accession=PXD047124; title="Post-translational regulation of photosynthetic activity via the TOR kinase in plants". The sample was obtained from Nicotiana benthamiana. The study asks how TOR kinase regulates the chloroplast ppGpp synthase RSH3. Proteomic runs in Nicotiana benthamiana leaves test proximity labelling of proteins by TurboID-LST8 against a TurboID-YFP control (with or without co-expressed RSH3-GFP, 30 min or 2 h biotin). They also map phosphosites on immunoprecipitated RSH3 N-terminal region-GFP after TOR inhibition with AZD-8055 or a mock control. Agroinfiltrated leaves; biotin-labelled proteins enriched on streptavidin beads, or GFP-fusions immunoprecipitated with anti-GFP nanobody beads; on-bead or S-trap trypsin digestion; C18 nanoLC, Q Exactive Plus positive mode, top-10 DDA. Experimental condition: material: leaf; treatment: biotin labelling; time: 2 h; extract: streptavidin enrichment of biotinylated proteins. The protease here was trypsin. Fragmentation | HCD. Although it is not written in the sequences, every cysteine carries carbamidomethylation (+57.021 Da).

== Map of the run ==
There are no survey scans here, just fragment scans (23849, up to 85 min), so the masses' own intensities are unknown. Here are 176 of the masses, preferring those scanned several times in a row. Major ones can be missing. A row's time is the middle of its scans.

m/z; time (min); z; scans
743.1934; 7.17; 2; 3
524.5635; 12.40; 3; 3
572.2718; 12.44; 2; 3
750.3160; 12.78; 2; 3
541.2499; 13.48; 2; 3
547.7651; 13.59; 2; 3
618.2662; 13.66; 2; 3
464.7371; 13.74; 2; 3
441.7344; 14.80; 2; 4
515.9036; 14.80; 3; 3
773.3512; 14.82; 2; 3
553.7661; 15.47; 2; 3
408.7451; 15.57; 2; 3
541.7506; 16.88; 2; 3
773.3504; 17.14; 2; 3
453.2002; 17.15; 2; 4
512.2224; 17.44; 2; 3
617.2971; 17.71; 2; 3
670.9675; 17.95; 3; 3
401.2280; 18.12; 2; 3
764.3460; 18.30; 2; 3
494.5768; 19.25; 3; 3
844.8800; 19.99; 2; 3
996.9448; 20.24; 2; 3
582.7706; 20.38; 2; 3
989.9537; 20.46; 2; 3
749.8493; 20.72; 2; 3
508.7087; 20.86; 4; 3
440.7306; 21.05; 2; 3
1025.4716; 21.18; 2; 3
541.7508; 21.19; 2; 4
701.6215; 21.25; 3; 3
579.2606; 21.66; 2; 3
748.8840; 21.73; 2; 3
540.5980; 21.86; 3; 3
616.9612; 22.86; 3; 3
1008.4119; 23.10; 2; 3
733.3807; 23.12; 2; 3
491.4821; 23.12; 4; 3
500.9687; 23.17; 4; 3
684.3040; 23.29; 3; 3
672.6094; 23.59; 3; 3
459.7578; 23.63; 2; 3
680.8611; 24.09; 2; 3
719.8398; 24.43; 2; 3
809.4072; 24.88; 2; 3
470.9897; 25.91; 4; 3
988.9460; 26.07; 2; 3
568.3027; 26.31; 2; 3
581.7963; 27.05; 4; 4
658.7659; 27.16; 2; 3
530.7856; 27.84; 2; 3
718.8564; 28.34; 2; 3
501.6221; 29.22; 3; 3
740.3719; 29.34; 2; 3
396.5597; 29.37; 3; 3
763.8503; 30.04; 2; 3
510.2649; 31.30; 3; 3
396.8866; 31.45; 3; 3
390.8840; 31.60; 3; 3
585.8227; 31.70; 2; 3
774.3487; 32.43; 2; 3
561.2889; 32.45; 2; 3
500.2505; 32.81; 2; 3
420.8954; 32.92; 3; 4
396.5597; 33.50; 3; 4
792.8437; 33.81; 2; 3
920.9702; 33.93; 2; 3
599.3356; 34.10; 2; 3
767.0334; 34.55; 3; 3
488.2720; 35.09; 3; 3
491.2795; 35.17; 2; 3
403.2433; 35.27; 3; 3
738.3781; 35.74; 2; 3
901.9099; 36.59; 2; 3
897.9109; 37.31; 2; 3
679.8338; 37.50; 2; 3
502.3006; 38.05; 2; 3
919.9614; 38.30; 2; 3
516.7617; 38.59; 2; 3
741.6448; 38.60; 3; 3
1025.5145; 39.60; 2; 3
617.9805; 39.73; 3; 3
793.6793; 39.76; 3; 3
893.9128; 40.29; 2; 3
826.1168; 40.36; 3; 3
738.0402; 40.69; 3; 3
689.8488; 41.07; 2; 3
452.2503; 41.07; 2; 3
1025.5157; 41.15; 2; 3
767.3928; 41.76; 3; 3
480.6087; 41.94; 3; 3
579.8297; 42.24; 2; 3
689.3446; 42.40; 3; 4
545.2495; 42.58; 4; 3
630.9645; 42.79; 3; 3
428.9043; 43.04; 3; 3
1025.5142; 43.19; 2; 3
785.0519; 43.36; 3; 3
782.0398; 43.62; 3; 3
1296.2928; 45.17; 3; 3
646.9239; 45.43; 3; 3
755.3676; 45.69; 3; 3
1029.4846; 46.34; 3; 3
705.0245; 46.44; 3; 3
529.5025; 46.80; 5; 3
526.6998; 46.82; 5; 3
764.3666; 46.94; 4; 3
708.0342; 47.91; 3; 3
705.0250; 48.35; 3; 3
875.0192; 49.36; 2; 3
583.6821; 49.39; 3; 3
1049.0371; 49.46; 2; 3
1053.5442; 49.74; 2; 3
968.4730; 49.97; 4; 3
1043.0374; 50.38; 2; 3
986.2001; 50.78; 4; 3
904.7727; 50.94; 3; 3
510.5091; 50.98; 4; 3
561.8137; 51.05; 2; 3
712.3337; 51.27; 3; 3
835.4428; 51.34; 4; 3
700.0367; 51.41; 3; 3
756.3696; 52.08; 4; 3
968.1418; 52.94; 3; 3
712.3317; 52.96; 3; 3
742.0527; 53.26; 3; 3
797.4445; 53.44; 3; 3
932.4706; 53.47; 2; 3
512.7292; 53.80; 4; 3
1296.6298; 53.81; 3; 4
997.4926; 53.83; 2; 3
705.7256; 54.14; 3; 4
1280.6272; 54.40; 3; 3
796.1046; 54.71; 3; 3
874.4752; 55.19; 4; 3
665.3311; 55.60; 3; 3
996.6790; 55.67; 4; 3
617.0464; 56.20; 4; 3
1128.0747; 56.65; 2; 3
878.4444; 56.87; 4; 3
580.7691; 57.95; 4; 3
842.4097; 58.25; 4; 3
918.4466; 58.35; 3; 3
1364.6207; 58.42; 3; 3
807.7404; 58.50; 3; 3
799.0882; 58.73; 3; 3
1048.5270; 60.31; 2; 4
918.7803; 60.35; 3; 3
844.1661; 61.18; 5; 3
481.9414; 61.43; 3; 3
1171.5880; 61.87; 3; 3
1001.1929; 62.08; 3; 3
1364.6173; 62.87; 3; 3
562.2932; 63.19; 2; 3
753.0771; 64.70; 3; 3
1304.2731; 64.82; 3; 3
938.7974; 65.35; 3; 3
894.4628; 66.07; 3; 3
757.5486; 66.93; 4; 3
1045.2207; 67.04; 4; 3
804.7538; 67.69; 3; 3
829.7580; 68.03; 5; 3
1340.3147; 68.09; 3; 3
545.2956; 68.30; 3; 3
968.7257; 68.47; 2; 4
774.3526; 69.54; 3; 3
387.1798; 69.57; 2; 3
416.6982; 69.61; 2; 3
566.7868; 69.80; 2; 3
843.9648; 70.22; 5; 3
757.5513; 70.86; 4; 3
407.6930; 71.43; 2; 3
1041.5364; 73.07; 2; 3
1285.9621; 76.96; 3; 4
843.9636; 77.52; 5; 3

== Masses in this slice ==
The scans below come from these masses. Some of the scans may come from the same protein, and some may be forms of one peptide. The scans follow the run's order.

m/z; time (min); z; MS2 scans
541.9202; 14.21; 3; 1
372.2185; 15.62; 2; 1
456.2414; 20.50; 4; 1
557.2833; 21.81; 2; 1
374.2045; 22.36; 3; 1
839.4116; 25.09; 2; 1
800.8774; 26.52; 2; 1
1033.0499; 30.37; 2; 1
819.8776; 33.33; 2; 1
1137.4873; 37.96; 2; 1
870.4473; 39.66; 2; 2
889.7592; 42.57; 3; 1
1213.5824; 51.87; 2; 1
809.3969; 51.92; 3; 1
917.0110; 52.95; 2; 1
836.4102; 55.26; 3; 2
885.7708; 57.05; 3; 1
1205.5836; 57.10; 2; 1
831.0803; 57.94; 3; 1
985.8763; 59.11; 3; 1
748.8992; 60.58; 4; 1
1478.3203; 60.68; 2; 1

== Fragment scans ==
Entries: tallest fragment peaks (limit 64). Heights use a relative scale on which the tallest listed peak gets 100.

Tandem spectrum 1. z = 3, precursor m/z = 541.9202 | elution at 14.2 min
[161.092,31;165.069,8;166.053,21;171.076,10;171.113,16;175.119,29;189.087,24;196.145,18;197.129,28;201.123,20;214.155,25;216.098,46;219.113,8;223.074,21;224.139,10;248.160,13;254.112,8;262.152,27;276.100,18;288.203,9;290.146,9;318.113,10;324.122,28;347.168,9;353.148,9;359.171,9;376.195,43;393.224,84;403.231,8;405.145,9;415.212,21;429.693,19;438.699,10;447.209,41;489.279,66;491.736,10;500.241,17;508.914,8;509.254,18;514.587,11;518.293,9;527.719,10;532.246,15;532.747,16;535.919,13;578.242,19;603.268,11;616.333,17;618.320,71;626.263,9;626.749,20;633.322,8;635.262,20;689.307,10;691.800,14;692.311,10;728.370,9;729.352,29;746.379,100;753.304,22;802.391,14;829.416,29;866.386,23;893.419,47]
Fragment assignments: 214.155 = a2; 224.139 = b2-H2O; 438.699 = y7-H2O(2+); 518.293 = y4; 527.719 = y8(2+); 535.919 = prec-H2O(3+); 578.242 = y9(2+); 603.268 = y10-CH4SO(2+); 626.263 = y10-H2O(2+); 626.749 = y10-NH3(2+); 633.322 = y5; 635.262 = y10(2+); 691.800 = y11(2+); 729.352 = y6-H2O
ID: QIINTCM[+15.9949]NDQKDK (confidence 90%)
Apparently also in the isolation window: STM[+15.9949]QELNSR, charge 2, m/z 541.25; its peaks: 175.119 = y1; 189.087 = b2; 262.152 = y2; 376.195 = y3; 489.279 = y4; 618.320 = y5; 746.379 = y6; 893.419 = y7

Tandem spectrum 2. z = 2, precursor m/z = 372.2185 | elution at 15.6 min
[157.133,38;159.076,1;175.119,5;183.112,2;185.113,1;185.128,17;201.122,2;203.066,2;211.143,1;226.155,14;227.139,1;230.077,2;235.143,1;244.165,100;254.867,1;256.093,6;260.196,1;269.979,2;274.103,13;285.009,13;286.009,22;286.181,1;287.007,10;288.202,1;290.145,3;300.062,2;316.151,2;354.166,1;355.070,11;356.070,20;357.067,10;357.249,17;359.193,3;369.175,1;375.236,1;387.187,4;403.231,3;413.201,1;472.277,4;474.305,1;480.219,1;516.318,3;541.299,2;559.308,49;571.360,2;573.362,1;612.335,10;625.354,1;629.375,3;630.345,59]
Fragment assignments: 157.133 = a2; 159.076 = int(AS); 185.128 = b2; 203.066 = int(SD); 211.143 = int(LP); 226.155 = y2-H2O; 227.139 = y2-NH3; 244.165 = y2; 256.093 = int(ASD-H2O); 274.103 = int(ASD); 316.151 = int(SDL); 357.249 = y3; 359.193 = a4; 369.175 = b4-H2O; 387.187 = b4; 413.201 = int(SDLP); 472.277 = y4; 541.299 = y5-H2O; 559.308 = y5; 612.335 = y6-H2O; 630.345 = y6
ID: LASDLPK (confidence 99%)

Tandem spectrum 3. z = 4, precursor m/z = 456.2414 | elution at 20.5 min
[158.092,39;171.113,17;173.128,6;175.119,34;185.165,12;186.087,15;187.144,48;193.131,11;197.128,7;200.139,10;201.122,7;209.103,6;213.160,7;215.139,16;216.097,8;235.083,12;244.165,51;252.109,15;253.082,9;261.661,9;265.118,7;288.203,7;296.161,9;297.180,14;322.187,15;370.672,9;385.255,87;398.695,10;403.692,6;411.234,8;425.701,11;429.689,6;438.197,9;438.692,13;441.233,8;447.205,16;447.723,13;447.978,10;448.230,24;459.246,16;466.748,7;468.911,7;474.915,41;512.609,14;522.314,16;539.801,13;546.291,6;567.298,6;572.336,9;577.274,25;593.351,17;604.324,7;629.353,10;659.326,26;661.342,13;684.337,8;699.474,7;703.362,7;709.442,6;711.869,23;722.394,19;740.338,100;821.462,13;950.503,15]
Fragment assignments: 158.092 = a2; 175.119 = y1; 186.087 = b2; 187.144 = int(TL-CO); 193.131 = y3(2+); 197.128 = int(TL-H2O); 209.103 = int(AH); 215.139 = int(TL); 216.097 = int(TN); 261.661 = y4(2+); 288.203 = y2; 297.180 = y5(2+); 385.255 = y3; 411.234 = y7(2+); 441.233 = y11(3+); 466.748 = y8-H2O(2+); 474.915 = y12(3+); 512.609 = y13(3+); 522.314 = y4; 539.801 = y9(2+); 546.291 = y14(3+); 593.351 = y5; 604.324 = y10(2+); 661.342 = y11(2+); 703.362 = y12-NH3(2+); 711.869 = y12(2+); 722.394 = y6; 821.462 = y7; 950.503 = y8
ID: NATLTNEKEVEAHPIR (confidence 99%)

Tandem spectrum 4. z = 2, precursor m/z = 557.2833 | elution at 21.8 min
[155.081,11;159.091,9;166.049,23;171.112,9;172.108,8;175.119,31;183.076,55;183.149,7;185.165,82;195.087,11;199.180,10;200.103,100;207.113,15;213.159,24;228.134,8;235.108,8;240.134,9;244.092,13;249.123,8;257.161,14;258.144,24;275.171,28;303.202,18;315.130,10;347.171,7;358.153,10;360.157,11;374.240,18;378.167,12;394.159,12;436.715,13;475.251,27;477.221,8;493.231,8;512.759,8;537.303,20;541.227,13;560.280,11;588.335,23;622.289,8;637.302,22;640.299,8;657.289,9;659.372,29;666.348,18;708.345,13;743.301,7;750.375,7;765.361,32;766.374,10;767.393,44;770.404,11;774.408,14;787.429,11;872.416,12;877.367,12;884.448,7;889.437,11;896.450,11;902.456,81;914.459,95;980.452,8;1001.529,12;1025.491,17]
Fragment assignments: 172.108 = a2; 183.076 = b2-NH3; 200.103 = b2; 257.161 = y2-H2O; 258.144 = y2-NH3; 275.171 = y2; 347.171 = b3; 360.157 = int(FTE-H2O); 374.240 = y3; 378.167 = int(FTE); 394.159 = int(TEY); 493.231 = int(TEYV); 512.759 = y8-H2O(2+); 537.303 = y4; 541.227 = int(FTEY); 666.348 = y5; 767.393 = y6; 896.450 = y7-H2O; 914.459 = y7; 1025.491 = y8-NH3
ID: AQFTEYVQK (confidence 99%)

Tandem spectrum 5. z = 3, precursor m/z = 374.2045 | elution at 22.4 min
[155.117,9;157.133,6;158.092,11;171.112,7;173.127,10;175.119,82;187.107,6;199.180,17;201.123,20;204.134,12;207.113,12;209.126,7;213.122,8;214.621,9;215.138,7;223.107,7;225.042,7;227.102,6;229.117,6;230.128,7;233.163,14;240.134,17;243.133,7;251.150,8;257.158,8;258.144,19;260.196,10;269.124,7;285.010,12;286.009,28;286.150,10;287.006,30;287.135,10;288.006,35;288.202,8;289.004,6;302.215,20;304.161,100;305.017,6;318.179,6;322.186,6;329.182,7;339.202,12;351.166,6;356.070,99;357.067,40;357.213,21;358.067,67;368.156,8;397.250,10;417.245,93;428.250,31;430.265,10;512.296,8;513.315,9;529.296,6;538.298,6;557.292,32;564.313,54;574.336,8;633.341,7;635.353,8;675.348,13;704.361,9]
Fragment assignments: 158.092 = y1-NH3; 171.112 = int(VA); 175.119 = y1; 201.123 = int(EV-CO); 209.126 = y3(2+); 215.138 = int(IE-CO); 229.117 = int(EV); 240.134 = b2-H2O; 243.133 = int(IE); 258.144 = b2; 286.150 = y2-H2O; 287.135 = y2-NH3; 304.161 = y2; 339.202 = b3-H2O; 357.213 = b3; 417.245 = y3; 428.250 = b4; 529.296 = a5; 557.292 = b5; 564.313 = y4; 675.348 = y5-H2O; 704.361 = b6
ID: KEVAEFIER (confidence 90%)

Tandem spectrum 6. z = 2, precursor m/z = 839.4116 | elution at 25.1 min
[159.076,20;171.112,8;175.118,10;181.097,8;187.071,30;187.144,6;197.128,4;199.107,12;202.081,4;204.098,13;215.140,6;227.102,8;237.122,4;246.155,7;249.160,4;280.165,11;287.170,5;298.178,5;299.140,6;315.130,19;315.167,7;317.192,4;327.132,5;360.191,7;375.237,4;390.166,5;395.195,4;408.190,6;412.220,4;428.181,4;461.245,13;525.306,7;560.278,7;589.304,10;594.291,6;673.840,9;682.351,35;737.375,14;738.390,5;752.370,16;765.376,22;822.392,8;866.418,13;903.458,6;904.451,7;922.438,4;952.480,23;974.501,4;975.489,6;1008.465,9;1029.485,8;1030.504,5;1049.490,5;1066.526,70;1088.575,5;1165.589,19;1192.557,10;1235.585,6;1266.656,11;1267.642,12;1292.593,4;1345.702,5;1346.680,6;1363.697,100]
Fragment assignments: 159.076 = a2; 171.112 = int(PT-CO); 175.118 = y1; 181.097 = int(PT-H2O); 187.071 = b2; 199.107 = int(PT); 246.155 = y2; 280.165 = int(PTV-H2O); 298.178 = int(PTV); 315.130 = b3; 315.167 = int(TVN); 317.192 = y3; 412.220 = int(PTVN); 461.245 = y5; 525.306 = int(PTVNL); 589.304 = y6; 594.291 = b6-H2O; 673.840 = y13-NH3(2+); 682.351 = y13(2+); 737.375 = y14-H2O(2+); 752.370 = y7; 822.392 = b8-NH3; 952.480 = y9; 1049.490 = y10-NH3; 1066.526 = y10; 1165.589 = y11; 1266.656 = y12; 1346.680 = y13-NH3; 1363.697 = y13
ID: DAQPTVNLSYQGSAAR (confidence 99%)

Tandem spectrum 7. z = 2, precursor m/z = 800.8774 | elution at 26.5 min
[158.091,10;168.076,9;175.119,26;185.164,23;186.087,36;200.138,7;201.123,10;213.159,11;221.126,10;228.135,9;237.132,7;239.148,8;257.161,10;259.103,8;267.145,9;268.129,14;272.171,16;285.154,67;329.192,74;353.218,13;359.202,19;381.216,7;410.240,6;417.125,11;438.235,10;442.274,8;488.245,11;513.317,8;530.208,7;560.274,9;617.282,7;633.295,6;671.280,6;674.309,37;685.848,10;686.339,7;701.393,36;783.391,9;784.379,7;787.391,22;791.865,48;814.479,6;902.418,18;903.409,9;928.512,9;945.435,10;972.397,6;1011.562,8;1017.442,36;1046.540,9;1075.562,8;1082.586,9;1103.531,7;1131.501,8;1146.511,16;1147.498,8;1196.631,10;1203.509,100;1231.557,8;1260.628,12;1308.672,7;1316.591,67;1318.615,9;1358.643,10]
Fragment assignments: 158.091 = a2; 168.076 = b2-H2O; 175.119 = y1; 185.164 = int(VL-CO); 186.087 = b2; 213.159 = int(VL); 257.161 = a3; 267.145 = b3-H2O; 268.129 = b3-NH3; 272.171 = y2; 285.154 = b3; 359.202 = y3; 381.216 = b4-NH3; 417.125 = int(GEDD); 438.235 = b5-NH3; 488.245 = y4; 617.282 = y5; 674.309 = y6; 787.391 = y7; 791.865 = prec-H2O(2+); 902.418 = y8; 1017.442 = y9; 1203.509 = y11; 1316.591 = y12
ID: QGVLGEDDIGEESPR (confidence 99%)

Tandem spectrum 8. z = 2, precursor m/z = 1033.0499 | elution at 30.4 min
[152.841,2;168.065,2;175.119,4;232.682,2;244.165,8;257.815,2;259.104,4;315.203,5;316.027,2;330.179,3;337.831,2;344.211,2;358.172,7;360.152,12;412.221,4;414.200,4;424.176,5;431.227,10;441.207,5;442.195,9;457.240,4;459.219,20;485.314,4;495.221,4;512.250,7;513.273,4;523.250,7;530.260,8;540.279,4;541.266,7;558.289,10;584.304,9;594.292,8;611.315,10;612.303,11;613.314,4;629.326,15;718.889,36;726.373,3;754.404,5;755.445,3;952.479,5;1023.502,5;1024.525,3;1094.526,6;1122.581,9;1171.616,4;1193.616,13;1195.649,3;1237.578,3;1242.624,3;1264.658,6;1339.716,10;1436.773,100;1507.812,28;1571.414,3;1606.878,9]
Fragment assignments: 244.165 = y2; 259.104 = int(SGN); 315.203 = y3; 358.172 = int(SGNV); 360.152 = b4; 431.227 = a5; 441.207 = b5-H2O; 442.195 = b5-NH3; 459.219 = b5; 485.314 = y5; 540.279 = b6-H2O; 541.266 = b6-NH3; 558.289 = b6; 611.315 = b7-H2O; 612.303 = b7-NH3; 613.314 = y13-NH3(2+); 629.326 = b7; 718.889 = y15(2+); 726.373 = b8; 754.404 = y16(2+); 755.445 = y8; 1024.525 = prec-NH3(2+); 1171.616 = y12; 1339.716 = y14; 1436.773 = y15; 1507.812 = y16; 1606.878 = y17
ID: TSGNVVAPPASESLGNVAVAPK (confidence 90%)

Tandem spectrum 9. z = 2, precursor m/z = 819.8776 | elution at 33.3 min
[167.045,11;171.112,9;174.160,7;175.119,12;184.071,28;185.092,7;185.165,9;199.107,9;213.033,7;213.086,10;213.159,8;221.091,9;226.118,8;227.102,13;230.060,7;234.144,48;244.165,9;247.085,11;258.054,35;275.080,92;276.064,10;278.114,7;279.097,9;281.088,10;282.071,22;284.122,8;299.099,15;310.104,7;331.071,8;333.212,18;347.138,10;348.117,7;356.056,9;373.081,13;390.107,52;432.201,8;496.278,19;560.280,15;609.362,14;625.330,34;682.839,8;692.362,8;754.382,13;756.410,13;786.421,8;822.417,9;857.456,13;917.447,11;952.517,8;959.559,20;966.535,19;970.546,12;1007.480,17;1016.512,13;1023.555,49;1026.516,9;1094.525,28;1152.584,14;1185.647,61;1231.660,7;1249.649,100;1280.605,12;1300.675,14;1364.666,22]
Fragment assignments: 185.092 = int(DP-CO); 199.107 = int(PE-CO); 213.086 = int(DP); 227.102 = int(PE); 234.144 = y2; 247.085 = a2; 258.054 = b2-NH3; 275.080 = b2; 276.064 = int(CD); 284.122 = int(PEG); 333.212 = y3; 373.081 = b3-NH3; 390.107 = b3; 496.278 = y4; 609.362 = y5; 625.330 = y11(2+); 682.839 = y12(2+); 756.410 = y6; 959.559 = y9-CH4SO; 966.535 = y8; 1023.555 = y9; 1152.584 = y10; 1185.647 = y11-CH4SO; 1231.660 = y11-H2O; 1249.649 = y11; 1300.675 = y12-CH4SO; 1364.666 = y12
ID: NCDPEGPLM[+15.9949]LYVSK (confidence 99%)

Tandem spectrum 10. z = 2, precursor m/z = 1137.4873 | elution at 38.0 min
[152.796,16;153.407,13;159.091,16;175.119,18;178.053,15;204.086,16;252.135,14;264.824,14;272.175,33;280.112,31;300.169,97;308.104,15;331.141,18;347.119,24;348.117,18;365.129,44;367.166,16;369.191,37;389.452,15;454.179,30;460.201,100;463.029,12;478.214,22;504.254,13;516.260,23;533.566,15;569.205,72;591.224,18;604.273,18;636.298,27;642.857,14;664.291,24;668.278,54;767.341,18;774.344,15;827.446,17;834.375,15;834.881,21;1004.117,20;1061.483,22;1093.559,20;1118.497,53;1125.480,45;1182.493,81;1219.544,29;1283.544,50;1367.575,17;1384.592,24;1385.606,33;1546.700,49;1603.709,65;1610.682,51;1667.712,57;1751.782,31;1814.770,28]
Fragment assignments: 159.091 = imm. W; 272.175 = a2; 280.112 = int(CF-CO); 300.169 = b2; 308.104 = int(CF); 347.119 = int(WC); 365.129 = int(CFG); 454.179 = y3; 460.201 = b3; 569.205 = y4; 604.273 = y5-CH4SO; 636.298 = a5; 664.291 = b5; 668.278 = y5; 767.341 = y6; 1118.497 = y10-CH4SO; 1125.480 = y9; 1182.493 = y10; 1219.544 = y11-CH4SO; 1283.544 = y11; 1367.575 = y12-NH3; 1384.592 = y12; 1385.606 = y12+i; 1603.709 = y15-CH4SO; 1610.682 = y14; 1667.712 = y15; 1814.770 = y16
ID: IWCFGPETTGPNM[+15.9949]VVDM[+15.9949]CK (confidence 99%)

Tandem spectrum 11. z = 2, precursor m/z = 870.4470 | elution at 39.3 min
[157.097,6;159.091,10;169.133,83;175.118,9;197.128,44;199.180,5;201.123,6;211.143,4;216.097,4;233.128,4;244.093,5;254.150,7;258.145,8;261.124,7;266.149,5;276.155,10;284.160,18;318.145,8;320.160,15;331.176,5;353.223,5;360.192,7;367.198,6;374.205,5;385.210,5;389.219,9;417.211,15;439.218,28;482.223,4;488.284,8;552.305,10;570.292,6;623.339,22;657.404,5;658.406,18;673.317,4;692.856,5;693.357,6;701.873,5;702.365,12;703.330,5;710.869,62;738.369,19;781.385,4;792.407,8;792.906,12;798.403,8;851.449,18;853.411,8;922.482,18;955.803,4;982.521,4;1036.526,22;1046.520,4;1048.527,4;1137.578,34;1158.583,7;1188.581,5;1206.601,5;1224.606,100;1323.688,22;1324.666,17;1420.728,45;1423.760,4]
Fragment assignments: 157.097 = b2; 169.133 = int(PV-CO); 197.128 = int(PV); 216.097 = int(TN); 233.128 = int(YP-CO); 258.145 = y2-H2O; 261.124 = int(YP); 266.149 = int(PVS-H2O); 276.155 = y2; 284.160 = int(PVS); 318.145 = int(GYP); 320.160 = b3; 360.192 = int(YPV); 385.210 = int(PVST); 389.219 = a4; 417.211 = b4; 439.218 = y3; 552.305 = y4; 623.339 = y5; 710.869 = y13(2+); 738.369 = y6; 792.407 = y14(2+); 792.906 = y14(2+)+i; 851.449 = y7; 922.482 = y8; 1036.526 = y9; 1137.578 = y10; 1188.581 = b12; 1206.601 = y11-H2O; 1224.606 = y11; 1323.688 = y12; 1420.728 = y13
ID: VGYPVSTNALDALYEK (confidence 99%)

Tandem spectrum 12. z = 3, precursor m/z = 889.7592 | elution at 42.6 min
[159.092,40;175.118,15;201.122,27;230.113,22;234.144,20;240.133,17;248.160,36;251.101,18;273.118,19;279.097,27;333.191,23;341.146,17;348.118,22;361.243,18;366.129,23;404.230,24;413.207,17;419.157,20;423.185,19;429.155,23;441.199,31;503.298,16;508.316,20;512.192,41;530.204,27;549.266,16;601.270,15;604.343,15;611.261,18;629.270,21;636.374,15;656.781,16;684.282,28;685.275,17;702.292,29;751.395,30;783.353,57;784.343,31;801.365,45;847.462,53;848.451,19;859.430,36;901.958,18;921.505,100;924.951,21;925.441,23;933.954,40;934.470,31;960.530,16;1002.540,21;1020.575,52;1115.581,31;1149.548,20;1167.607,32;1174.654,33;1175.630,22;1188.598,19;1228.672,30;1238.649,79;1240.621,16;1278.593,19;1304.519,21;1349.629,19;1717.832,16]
Fragment assignments: 201.122 = int(TV); 230.113 = a2; 248.160 = y2; 273.118 = int(GNT); 341.146 = b3-H2O; 361.243 = y3; 429.155 = int(PCGN); 441.199 = b4-NH3; 508.316 = y4; 530.204 = int(PCGNT); 629.270 = int(PCGNTV); 636.374 = y5; 684.282 = b6-H2O; 685.275 = b6-NH3; 702.292 = b6; 751.395 = y6; 783.353 = b7-H2O; 784.343 = b7-NH3; 801.365 = b7; 847.462 = y7-NH3; 901.958 = y17-CH4SO(2+); 921.505 = y8; 924.951 = y17-H2O(2+); 925.441 = y17-NH3(2+); 933.954 = y17(2+); 1020.575 = y9; 1167.607 = y10; 1174.654 = y11-CH4SO; 1238.649 = y11
ID: QETVEDVPCGNTVAM[+15.9949]VGLDQFITK (confidence 90%)

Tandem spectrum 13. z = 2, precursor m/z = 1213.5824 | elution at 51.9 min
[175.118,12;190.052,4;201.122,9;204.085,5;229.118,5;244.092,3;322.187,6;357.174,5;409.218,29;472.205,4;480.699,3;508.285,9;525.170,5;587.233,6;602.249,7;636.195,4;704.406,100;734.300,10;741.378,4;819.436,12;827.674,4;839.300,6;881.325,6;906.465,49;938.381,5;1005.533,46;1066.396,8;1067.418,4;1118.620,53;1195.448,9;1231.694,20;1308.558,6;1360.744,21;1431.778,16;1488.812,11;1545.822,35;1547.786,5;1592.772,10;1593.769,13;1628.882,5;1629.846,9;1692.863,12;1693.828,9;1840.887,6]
Fragment assignments: 175.118 = y1; 201.122 = a2; 229.118 = b2; 244.092 = int(QD); 322.187 = y2; 357.174 = b3; 409.218 = y3; 472.205 = b4; 508.285 = y4; 587.233 = b5; 704.406 = y6; 734.300 = b6; 819.436 = y7; 881.325 = b7; 906.465 = y8; 1005.533 = y9; 1066.396 = b10; 1118.620 = y10; 1195.448 = b11; 1231.694 = y11; 1308.558 = b12; 1360.744 = y12; 1431.778 = y13; 1488.812 = y14; 1545.822 = y15; 1692.863 = y16
ID: DLQDDFM[+15.9949]GGAEIIVSDPVVSFR (confidence 99%)

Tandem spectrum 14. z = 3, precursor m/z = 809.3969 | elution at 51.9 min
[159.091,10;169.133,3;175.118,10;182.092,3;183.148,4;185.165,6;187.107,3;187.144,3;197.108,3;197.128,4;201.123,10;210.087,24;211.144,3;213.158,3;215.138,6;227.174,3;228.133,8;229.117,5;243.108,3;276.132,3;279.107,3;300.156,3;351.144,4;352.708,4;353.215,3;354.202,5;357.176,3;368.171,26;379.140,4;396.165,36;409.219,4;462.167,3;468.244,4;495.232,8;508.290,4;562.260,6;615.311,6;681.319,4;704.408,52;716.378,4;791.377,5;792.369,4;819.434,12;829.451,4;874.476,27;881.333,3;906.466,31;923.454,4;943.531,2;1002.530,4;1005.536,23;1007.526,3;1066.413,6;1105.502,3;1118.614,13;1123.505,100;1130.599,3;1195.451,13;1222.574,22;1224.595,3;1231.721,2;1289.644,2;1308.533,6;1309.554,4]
The same neutral mass as scan 13, at another charge and at about the same time. Shared peaks include scan 13's y1, y3, y4, y6, y7, y8, y9 and y10.
Fragment assignments: 175.118 = y1; 201.123 = a2; 229.117 = b2; 352.708 = y6(2+); 357.176 = b3; 409.219 = y3; 508.290 = y4; 704.408 = y6; 819.434 = y7; 881.333 = b7; 906.466 = y8; 1005.536 = y9; 1066.413 = b10; 1118.614 = y10; 1195.451 = b11; 1308.533 = b12
ID: DLQDDFM[+15.9949]GGAEIIVSDPVVSFR (confidence 90%)

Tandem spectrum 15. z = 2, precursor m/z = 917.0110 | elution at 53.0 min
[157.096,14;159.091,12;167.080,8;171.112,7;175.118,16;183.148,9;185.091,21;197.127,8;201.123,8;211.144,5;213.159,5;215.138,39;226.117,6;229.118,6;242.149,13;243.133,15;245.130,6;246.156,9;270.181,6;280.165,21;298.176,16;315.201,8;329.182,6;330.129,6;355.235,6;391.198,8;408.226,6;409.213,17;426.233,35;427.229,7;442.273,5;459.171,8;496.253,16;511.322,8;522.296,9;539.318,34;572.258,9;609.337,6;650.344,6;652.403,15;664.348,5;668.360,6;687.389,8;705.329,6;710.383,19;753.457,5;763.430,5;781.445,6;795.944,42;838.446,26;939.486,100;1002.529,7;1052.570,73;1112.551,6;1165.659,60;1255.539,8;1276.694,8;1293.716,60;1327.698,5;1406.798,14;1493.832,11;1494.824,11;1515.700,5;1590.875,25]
Fragment assignments: 157.096 = int(PS-CO); 167.080 = int(PS-H2O); 175.118 = y1; 183.148 = int(IP-CO); 185.091 = int(PS); 201.123 = int(SL); 211.144 = int(IP); 215.138 = a2; 242.149 = int(LQ); 243.133 = b2; 246.156 = y2; 280.165 = int(IPS-H2O); 298.176 = int(IPS); 329.182 = int(SLQ); 355.235 = int(LQL); 409.213 = y3; 426.233 = int(PSLQ); 496.253 = y4; 522.296 = b5-H2O; 539.318 = int(PSLQL); 609.337 = y5; 650.344 = b6-H2O; 652.403 = int(PSLQLI); 668.360 = b6; 710.383 = y6; 763.430 = b7-H2O; 781.445 = b7; 795.944 = y14(2+); 838.446 = y7; 939.486 = y8; 1052.570 = y9; 1165.659 = y10; 1276.694 = y11-NH3; 1293.716 = y11; 1406.798 = y12; 1493.832 = y13; 1494.824 = y13+i; 1590.875 = y14
ID: EIPSLQLITQTLSYAR (confidence 99%)

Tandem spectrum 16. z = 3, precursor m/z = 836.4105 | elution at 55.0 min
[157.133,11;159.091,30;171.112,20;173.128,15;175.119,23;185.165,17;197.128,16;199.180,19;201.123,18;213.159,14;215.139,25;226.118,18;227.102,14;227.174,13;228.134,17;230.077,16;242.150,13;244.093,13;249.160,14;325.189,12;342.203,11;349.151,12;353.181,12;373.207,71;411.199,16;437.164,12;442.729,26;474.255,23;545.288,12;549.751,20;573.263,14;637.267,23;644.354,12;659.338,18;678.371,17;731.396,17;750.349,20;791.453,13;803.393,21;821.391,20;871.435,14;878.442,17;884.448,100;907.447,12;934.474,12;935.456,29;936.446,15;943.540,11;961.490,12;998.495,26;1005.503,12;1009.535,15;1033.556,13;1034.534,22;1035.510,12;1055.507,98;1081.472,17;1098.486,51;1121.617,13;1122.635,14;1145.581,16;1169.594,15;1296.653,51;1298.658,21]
Fragment assignments: 230.077 = b3; 242.150 = int(IGA); 349.151 = int(ANY); 411.199 = int(PQNA); 442.729 = y8(2+); 474.255 = y4; 545.288 = y5; 573.263 = b6-CH4SO; 637.267 = b6; 659.338 = y6; 750.349 = b7; 821.391 = b8; 871.435 = b9-CH4SO; 884.448 = y8; 998.495 = y9; 1055.507 = y10; 1081.472 = b10-NH3; 1098.486 = b10; 1296.653 = y13
ID: DGGFM[+15.9949]LLANYIGALGNPQNAKPET (confidence 99%)

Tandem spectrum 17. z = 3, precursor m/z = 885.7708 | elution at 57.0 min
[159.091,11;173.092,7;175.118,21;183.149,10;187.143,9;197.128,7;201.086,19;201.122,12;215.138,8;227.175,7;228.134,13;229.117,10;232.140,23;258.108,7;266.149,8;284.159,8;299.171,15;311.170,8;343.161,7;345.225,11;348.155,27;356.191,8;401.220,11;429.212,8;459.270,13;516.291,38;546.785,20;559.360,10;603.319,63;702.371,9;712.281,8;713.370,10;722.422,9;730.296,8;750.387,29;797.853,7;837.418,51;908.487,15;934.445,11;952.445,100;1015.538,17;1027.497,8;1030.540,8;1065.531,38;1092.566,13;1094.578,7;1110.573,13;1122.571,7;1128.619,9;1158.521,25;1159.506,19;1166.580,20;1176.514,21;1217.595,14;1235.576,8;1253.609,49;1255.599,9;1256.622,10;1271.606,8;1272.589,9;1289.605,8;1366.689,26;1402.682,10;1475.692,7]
Fragment assignments: 173.092 = a2; 175.118 = y1; 187.143 = int(TL-CO); 197.128 = int(TL-H2O); 201.086 = b2; 201.122 = int(SI); 215.138 = int(TL); 227.175 = int(IL); 228.134 = int(NL); 229.117 = int(LD); 232.140 = y2; 343.161 = int(NLD); 345.225 = y3; 348.155 = b3; 429.212 = b4-H2O; 459.270 = y5; 516.291 = y6; 603.319 = y7; 750.387 = y8; 837.418 = y9; 934.445 = y10-H2O; 952.445 = y10; 1065.531 = y11; 1166.580 = y12; 1176.514 = b11; 1253.609 = y13; 1289.605 = b12; 1366.689 = y14; 1402.682 = b13
ID: EAFVGNLDENSILSTLDSFSGGGIGR (confidence 99%)

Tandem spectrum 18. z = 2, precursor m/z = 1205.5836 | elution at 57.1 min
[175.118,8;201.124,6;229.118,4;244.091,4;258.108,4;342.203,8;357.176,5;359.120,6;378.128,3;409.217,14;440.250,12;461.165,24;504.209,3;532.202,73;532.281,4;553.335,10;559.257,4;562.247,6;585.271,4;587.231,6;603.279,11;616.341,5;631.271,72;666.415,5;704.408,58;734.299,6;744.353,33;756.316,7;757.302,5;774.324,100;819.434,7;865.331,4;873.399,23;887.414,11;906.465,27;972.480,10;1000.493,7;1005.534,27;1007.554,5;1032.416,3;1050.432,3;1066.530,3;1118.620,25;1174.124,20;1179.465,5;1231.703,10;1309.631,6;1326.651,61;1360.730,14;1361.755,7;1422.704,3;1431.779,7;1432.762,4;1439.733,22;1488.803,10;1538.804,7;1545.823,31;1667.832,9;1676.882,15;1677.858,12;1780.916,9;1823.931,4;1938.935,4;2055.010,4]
Relative to scan 13, this peptide measures about 16.00 Da lighter. The peaks in common include that scan's y8, y9, y10, y11, y12, y13, y14 and y15. Shifted by that mass: scan 13's b7 to 865.331, b11 to 1179.465, y16 to 1676.882.
Fragment assignments: 175.118 = y1; 201.124 = a2; 229.118 = b2; 258.108 = int(GAE); 357.176 = b3; 359.120 = int(QDD); 378.128 = int(DDF); 409.217 = y3; 587.231 = b5; 704.408 = y6; 734.299 = b6; 819.434 = y7; 865.331 = b7; 906.465 = y8; 1005.534 = y9; 1032.416 = b10-H2O; 1118.620 = y10; 1179.465 = b11; 1231.703 = y11; 1360.730 = y12; 1431.779 = y13; 1488.803 = y14; 1545.823 = y15; 1676.882 = y16; 1823.931 = y17
ID: DLQDDFMGGAEIIVSDPVVSFR (confidence 99%)

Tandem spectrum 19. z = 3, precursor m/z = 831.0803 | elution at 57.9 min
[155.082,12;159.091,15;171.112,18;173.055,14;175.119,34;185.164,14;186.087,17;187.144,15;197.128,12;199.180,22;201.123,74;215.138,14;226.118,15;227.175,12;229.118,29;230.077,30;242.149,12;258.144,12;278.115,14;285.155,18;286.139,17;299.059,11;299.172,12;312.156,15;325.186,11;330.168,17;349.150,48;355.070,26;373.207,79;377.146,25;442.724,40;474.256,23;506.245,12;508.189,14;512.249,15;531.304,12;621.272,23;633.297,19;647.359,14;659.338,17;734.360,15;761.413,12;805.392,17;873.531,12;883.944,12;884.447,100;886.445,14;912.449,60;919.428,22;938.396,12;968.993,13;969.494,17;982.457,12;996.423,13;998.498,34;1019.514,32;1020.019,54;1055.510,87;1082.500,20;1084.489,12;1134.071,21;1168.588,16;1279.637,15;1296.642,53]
Relative to scan 16, this peptide measures about 15.99 Da lighter. Shared peaks include that scan's b3, y4, y6, y8, y8(2+), y9, y10 and y13. Shifted by that mass: scan 16's b6 to 621.272, b7 to 734.360, b8 to 805.392, b10 to 1082.500.
Fragment assignments: 173.055 = b2; 229.118 = y4-NH3(2+); 230.077 = b3; 242.149 = int(IGA); 285.155 = int(LGN); 299.172 = int(LAN); 330.168 = y6(2+); 349.150 = a4; 377.146 = b4; 442.724 = y8(2+); 474.256 = y4; 508.189 = b5; 621.272 = b6; 659.338 = y6; 734.360 = b7; 805.392 = b8; 884.447 = y8; 919.428 = b9; 998.498 = y9; 1055.510 = y10; 1082.500 = b10; 1168.588 = y11; 1279.637 = y13-NH3; 1296.642 = y13
ID: DGGFMLLANYIGALGNPQNAKPET (confidence 99%)

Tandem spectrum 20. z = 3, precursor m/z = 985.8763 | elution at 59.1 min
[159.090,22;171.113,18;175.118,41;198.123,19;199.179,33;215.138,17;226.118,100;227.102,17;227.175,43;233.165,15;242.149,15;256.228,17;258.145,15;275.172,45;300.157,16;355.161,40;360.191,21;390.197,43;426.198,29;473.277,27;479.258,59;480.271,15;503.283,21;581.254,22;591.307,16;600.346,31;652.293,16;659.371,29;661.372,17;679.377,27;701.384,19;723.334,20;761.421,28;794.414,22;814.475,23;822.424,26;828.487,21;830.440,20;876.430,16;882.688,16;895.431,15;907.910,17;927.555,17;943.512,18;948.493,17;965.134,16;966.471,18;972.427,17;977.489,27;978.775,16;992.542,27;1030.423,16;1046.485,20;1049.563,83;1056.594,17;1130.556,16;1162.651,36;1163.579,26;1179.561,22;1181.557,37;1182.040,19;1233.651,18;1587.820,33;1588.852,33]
Fragment assignments: 199.179 = a2; 227.175 = b2; 242.149 = int(ALG); 258.145 = y2-NH3; 275.172 = y2; 355.161 = int(PEQ); 360.191 = int(PVY); 390.197 = y3; 426.198 = int(QAPE); 473.277 = int(PVYL); 503.283 = y4; 659.371 = y6; 701.384 = int(PVYLVE); 794.414 = y15(2+); 828.487 = b7; 927.555 = b8; 992.542 = y9; 1049.563 = y10; 1056.594 = b9; 1162.651 = y11; 1587.820 = y15
ID: LLEPVYLVEIQAPEQALGGIYGVLN[+0.9840]QK (confidence 98%)

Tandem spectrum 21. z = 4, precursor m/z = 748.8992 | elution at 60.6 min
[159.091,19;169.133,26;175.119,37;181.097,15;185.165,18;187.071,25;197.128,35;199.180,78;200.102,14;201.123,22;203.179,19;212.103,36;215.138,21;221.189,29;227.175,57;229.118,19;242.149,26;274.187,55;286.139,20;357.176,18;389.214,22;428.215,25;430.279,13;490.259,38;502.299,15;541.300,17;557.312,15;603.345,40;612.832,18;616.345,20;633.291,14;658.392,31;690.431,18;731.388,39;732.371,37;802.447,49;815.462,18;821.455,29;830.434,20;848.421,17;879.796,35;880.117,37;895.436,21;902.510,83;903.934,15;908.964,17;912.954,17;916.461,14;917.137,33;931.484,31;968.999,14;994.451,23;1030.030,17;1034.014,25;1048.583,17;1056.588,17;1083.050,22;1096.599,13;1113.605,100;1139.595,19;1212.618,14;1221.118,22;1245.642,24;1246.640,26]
Fragment assignments: 199.180 = a2; 227.175 = b2; 242.149 = int(ALG); 389.214 = y3; 502.299 = y4; 658.392 = y6; 821.455 = y7; 848.421 = y16(2+); 903.934 = y17-NH3(2+); 968.999 = y18(2+); 1048.583 = y10; 1056.588 = b9; 1083.050 = y20(2+); 1139.595 = y21(2+); 1212.618 = y22-NH3(2+); 1221.118 = y22(2+)
ID: LLEPVYLVEIQAPEQALGGIYGVLNQK + a calcium ion in place of two protons (+37.947 Da) (site open) (confidence 40%); or another sequence or form (confidence 60%)

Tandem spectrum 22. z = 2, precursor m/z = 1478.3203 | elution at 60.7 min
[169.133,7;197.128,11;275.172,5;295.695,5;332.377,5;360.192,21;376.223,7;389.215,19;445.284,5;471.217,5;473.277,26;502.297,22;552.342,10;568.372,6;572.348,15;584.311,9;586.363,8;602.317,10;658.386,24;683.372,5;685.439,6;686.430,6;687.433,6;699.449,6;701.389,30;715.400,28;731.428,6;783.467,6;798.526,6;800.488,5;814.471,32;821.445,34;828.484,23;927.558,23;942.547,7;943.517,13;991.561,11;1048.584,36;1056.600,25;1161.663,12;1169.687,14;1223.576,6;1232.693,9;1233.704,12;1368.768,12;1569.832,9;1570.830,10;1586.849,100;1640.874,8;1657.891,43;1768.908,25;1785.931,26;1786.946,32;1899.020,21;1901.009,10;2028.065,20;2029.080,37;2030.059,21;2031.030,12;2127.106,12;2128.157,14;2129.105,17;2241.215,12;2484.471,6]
Fragment assignments: 169.133 = int(PV-CO); 197.128 = int(PV); 275.172 = y2; 360.192 = int(PVY); 376.223 = int(VYL); 389.215 = y3; 473.277 = int(PVYL); 502.297 = y4; 552.342 = b5; 658.386 = y6; 701.389 = int(PVYLVE); 715.400 = b6; 800.488 = a7; 821.445 = y7; 828.484 = b7; 927.558 = b8; 991.561 = y9; 1048.584 = y10; 1056.600 = b9; 1161.663 = y11; 1169.687 = b10; 1232.693 = y12; 1233.704 = y12+i; 1368.768 = b12; 1569.832 = y15-NH3; 1570.830 = y15-NH3+i; 1586.849 = y15; 1640.874 = y16-NH3; 1657.891 = y16; 1768.908 = y17-NH3; 1785.931 = y17; 1786.946 = y17+i; 1899.020 = y18; 2028.065 = y19; 2029.080 = y19+i; 2127.106 = y20
ID: LLEPVYLVEIQAPEQALGGIYGVLNQK at M+1 (confidence 99%)

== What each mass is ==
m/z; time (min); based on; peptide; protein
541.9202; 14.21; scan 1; QIINTCM[+15.9949]NDQKDK; Elongation factor 2 (A0A1U7YHJ7)
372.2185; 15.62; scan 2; LASDLPK; Elongation factor 2 (A0A1U7YHJ7)
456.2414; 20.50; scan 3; NATLTNEKEVEAHPIR; Elongation factor 2 (A0A1U7YHJ7)
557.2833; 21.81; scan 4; AQFTEYVQK; Proteasome subunit beta (A0A1U7X0C8)
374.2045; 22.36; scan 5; KEVAEFIER; Glutamate--glyoxylate aminotransferase 2 (A0A1U7VJI5)
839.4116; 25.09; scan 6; DAQPTVNLSYQGSAAR; SGT1
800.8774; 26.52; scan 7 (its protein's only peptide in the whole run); QGVLGEDDIGEESPR; Uncharacterized protein LOC104219523 (A0A1U7VKJ8) (rests on one peptide)
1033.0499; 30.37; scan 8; TSGNVVAPPASESLGNVAVAPK; SGT1
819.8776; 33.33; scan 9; NCDPEGPLM[+15.9949]LYVSK; Elongation factor 2 (A0A1U7YHJ7)
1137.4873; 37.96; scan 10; IWCFGPETTGPNM[+15.9949]VVDM[+15.9949]CK; Elongation factor 2 (A0A1U7YHJ7)
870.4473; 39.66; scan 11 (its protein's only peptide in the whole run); VGYPVSTNALDALYEK; Dihydrolipoamide acetyltransferase component of pyruvate dehydrogenase complex (A0A1S3XFZ4) (rests on one peptide)
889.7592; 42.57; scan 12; QETVEDVPCGNTVAM[+15.9949]VGLDQFITK; Elongation factor 2 (A0A1U7YHJ7)
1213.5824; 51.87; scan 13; DLQDDFM[+15.9949]GGAEIIVSDPVVSFR; Elongation factor 2 (A0A1U7YHJ7)
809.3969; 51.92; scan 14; DLQDDFM[+15.9949]GGAEIIVSDPVVSFR; Elongation factor 2 (A0A1U7YHJ7)
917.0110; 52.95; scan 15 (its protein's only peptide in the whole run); EIPSLQLITQTLSYAR; 26S proteasome non-ATPase regulatory subunit 8 homolog A-like (A0A1U7XWU5) (rests on one peptide)
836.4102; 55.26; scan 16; DGGFM[+15.9949]LLANYIGALGNPQNAKPET; Heme-binding-like protein At3g10130, chloroplastic (A0A1S4AX09)
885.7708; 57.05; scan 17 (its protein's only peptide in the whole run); EAFVGNLDENSILSTLDSFSGGGIGR; CpSecY (A0A1U7WJY7) (rests on one peptide)
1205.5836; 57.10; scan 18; DLQDDFMGGAEIIVSDPVVSFR; Elongation factor 2 (A0A1U7YHJ7)
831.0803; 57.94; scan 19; DGGFMLLANYIGALGNPQNAKPET; Heme-binding-like protein At3g10130, chloroplastic (A0A1S4AX09)
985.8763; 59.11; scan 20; LLEPVYLVEIQAPEQALGGIYGVLN[+0.9840]QK; Elongation factor 2 (A0A1U7YHJ7)
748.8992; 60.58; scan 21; LLEPVYLVEIQAPEQALGGIYGVLNQK + a calcium ion in place of two protons (+37.947 Da) (site open) (only a guess); Elongation factor 2 (A0A1U7YHJ7), if the peptide is right
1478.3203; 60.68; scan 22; LLEPVYLVEIQAPEQALGGIYGVLNQK at M+1; Elongation factor 2 (A0A1U7YHJ7)

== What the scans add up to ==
- Scans 1, 2, 3, 9, 10, 12, 13, 14, 18, 20 and 22: 8 peptides of Elongation factor 2 (LOC104247157, A0A1U7YHJ7, Nicotiana sylvestris). These scans cover residues 281-293, 369-382, 440-479, 497-503, 544-565, 634-652 and 725-751 of its 850 residues. Scan 21 may belong here too.
- Scans 6 and 8: 2 peptides of Protein SGT1 homolog (SGT1, Q5EEY5, Nicotiana benthamiana). These scans cover residues 132-169 of its 370 residues.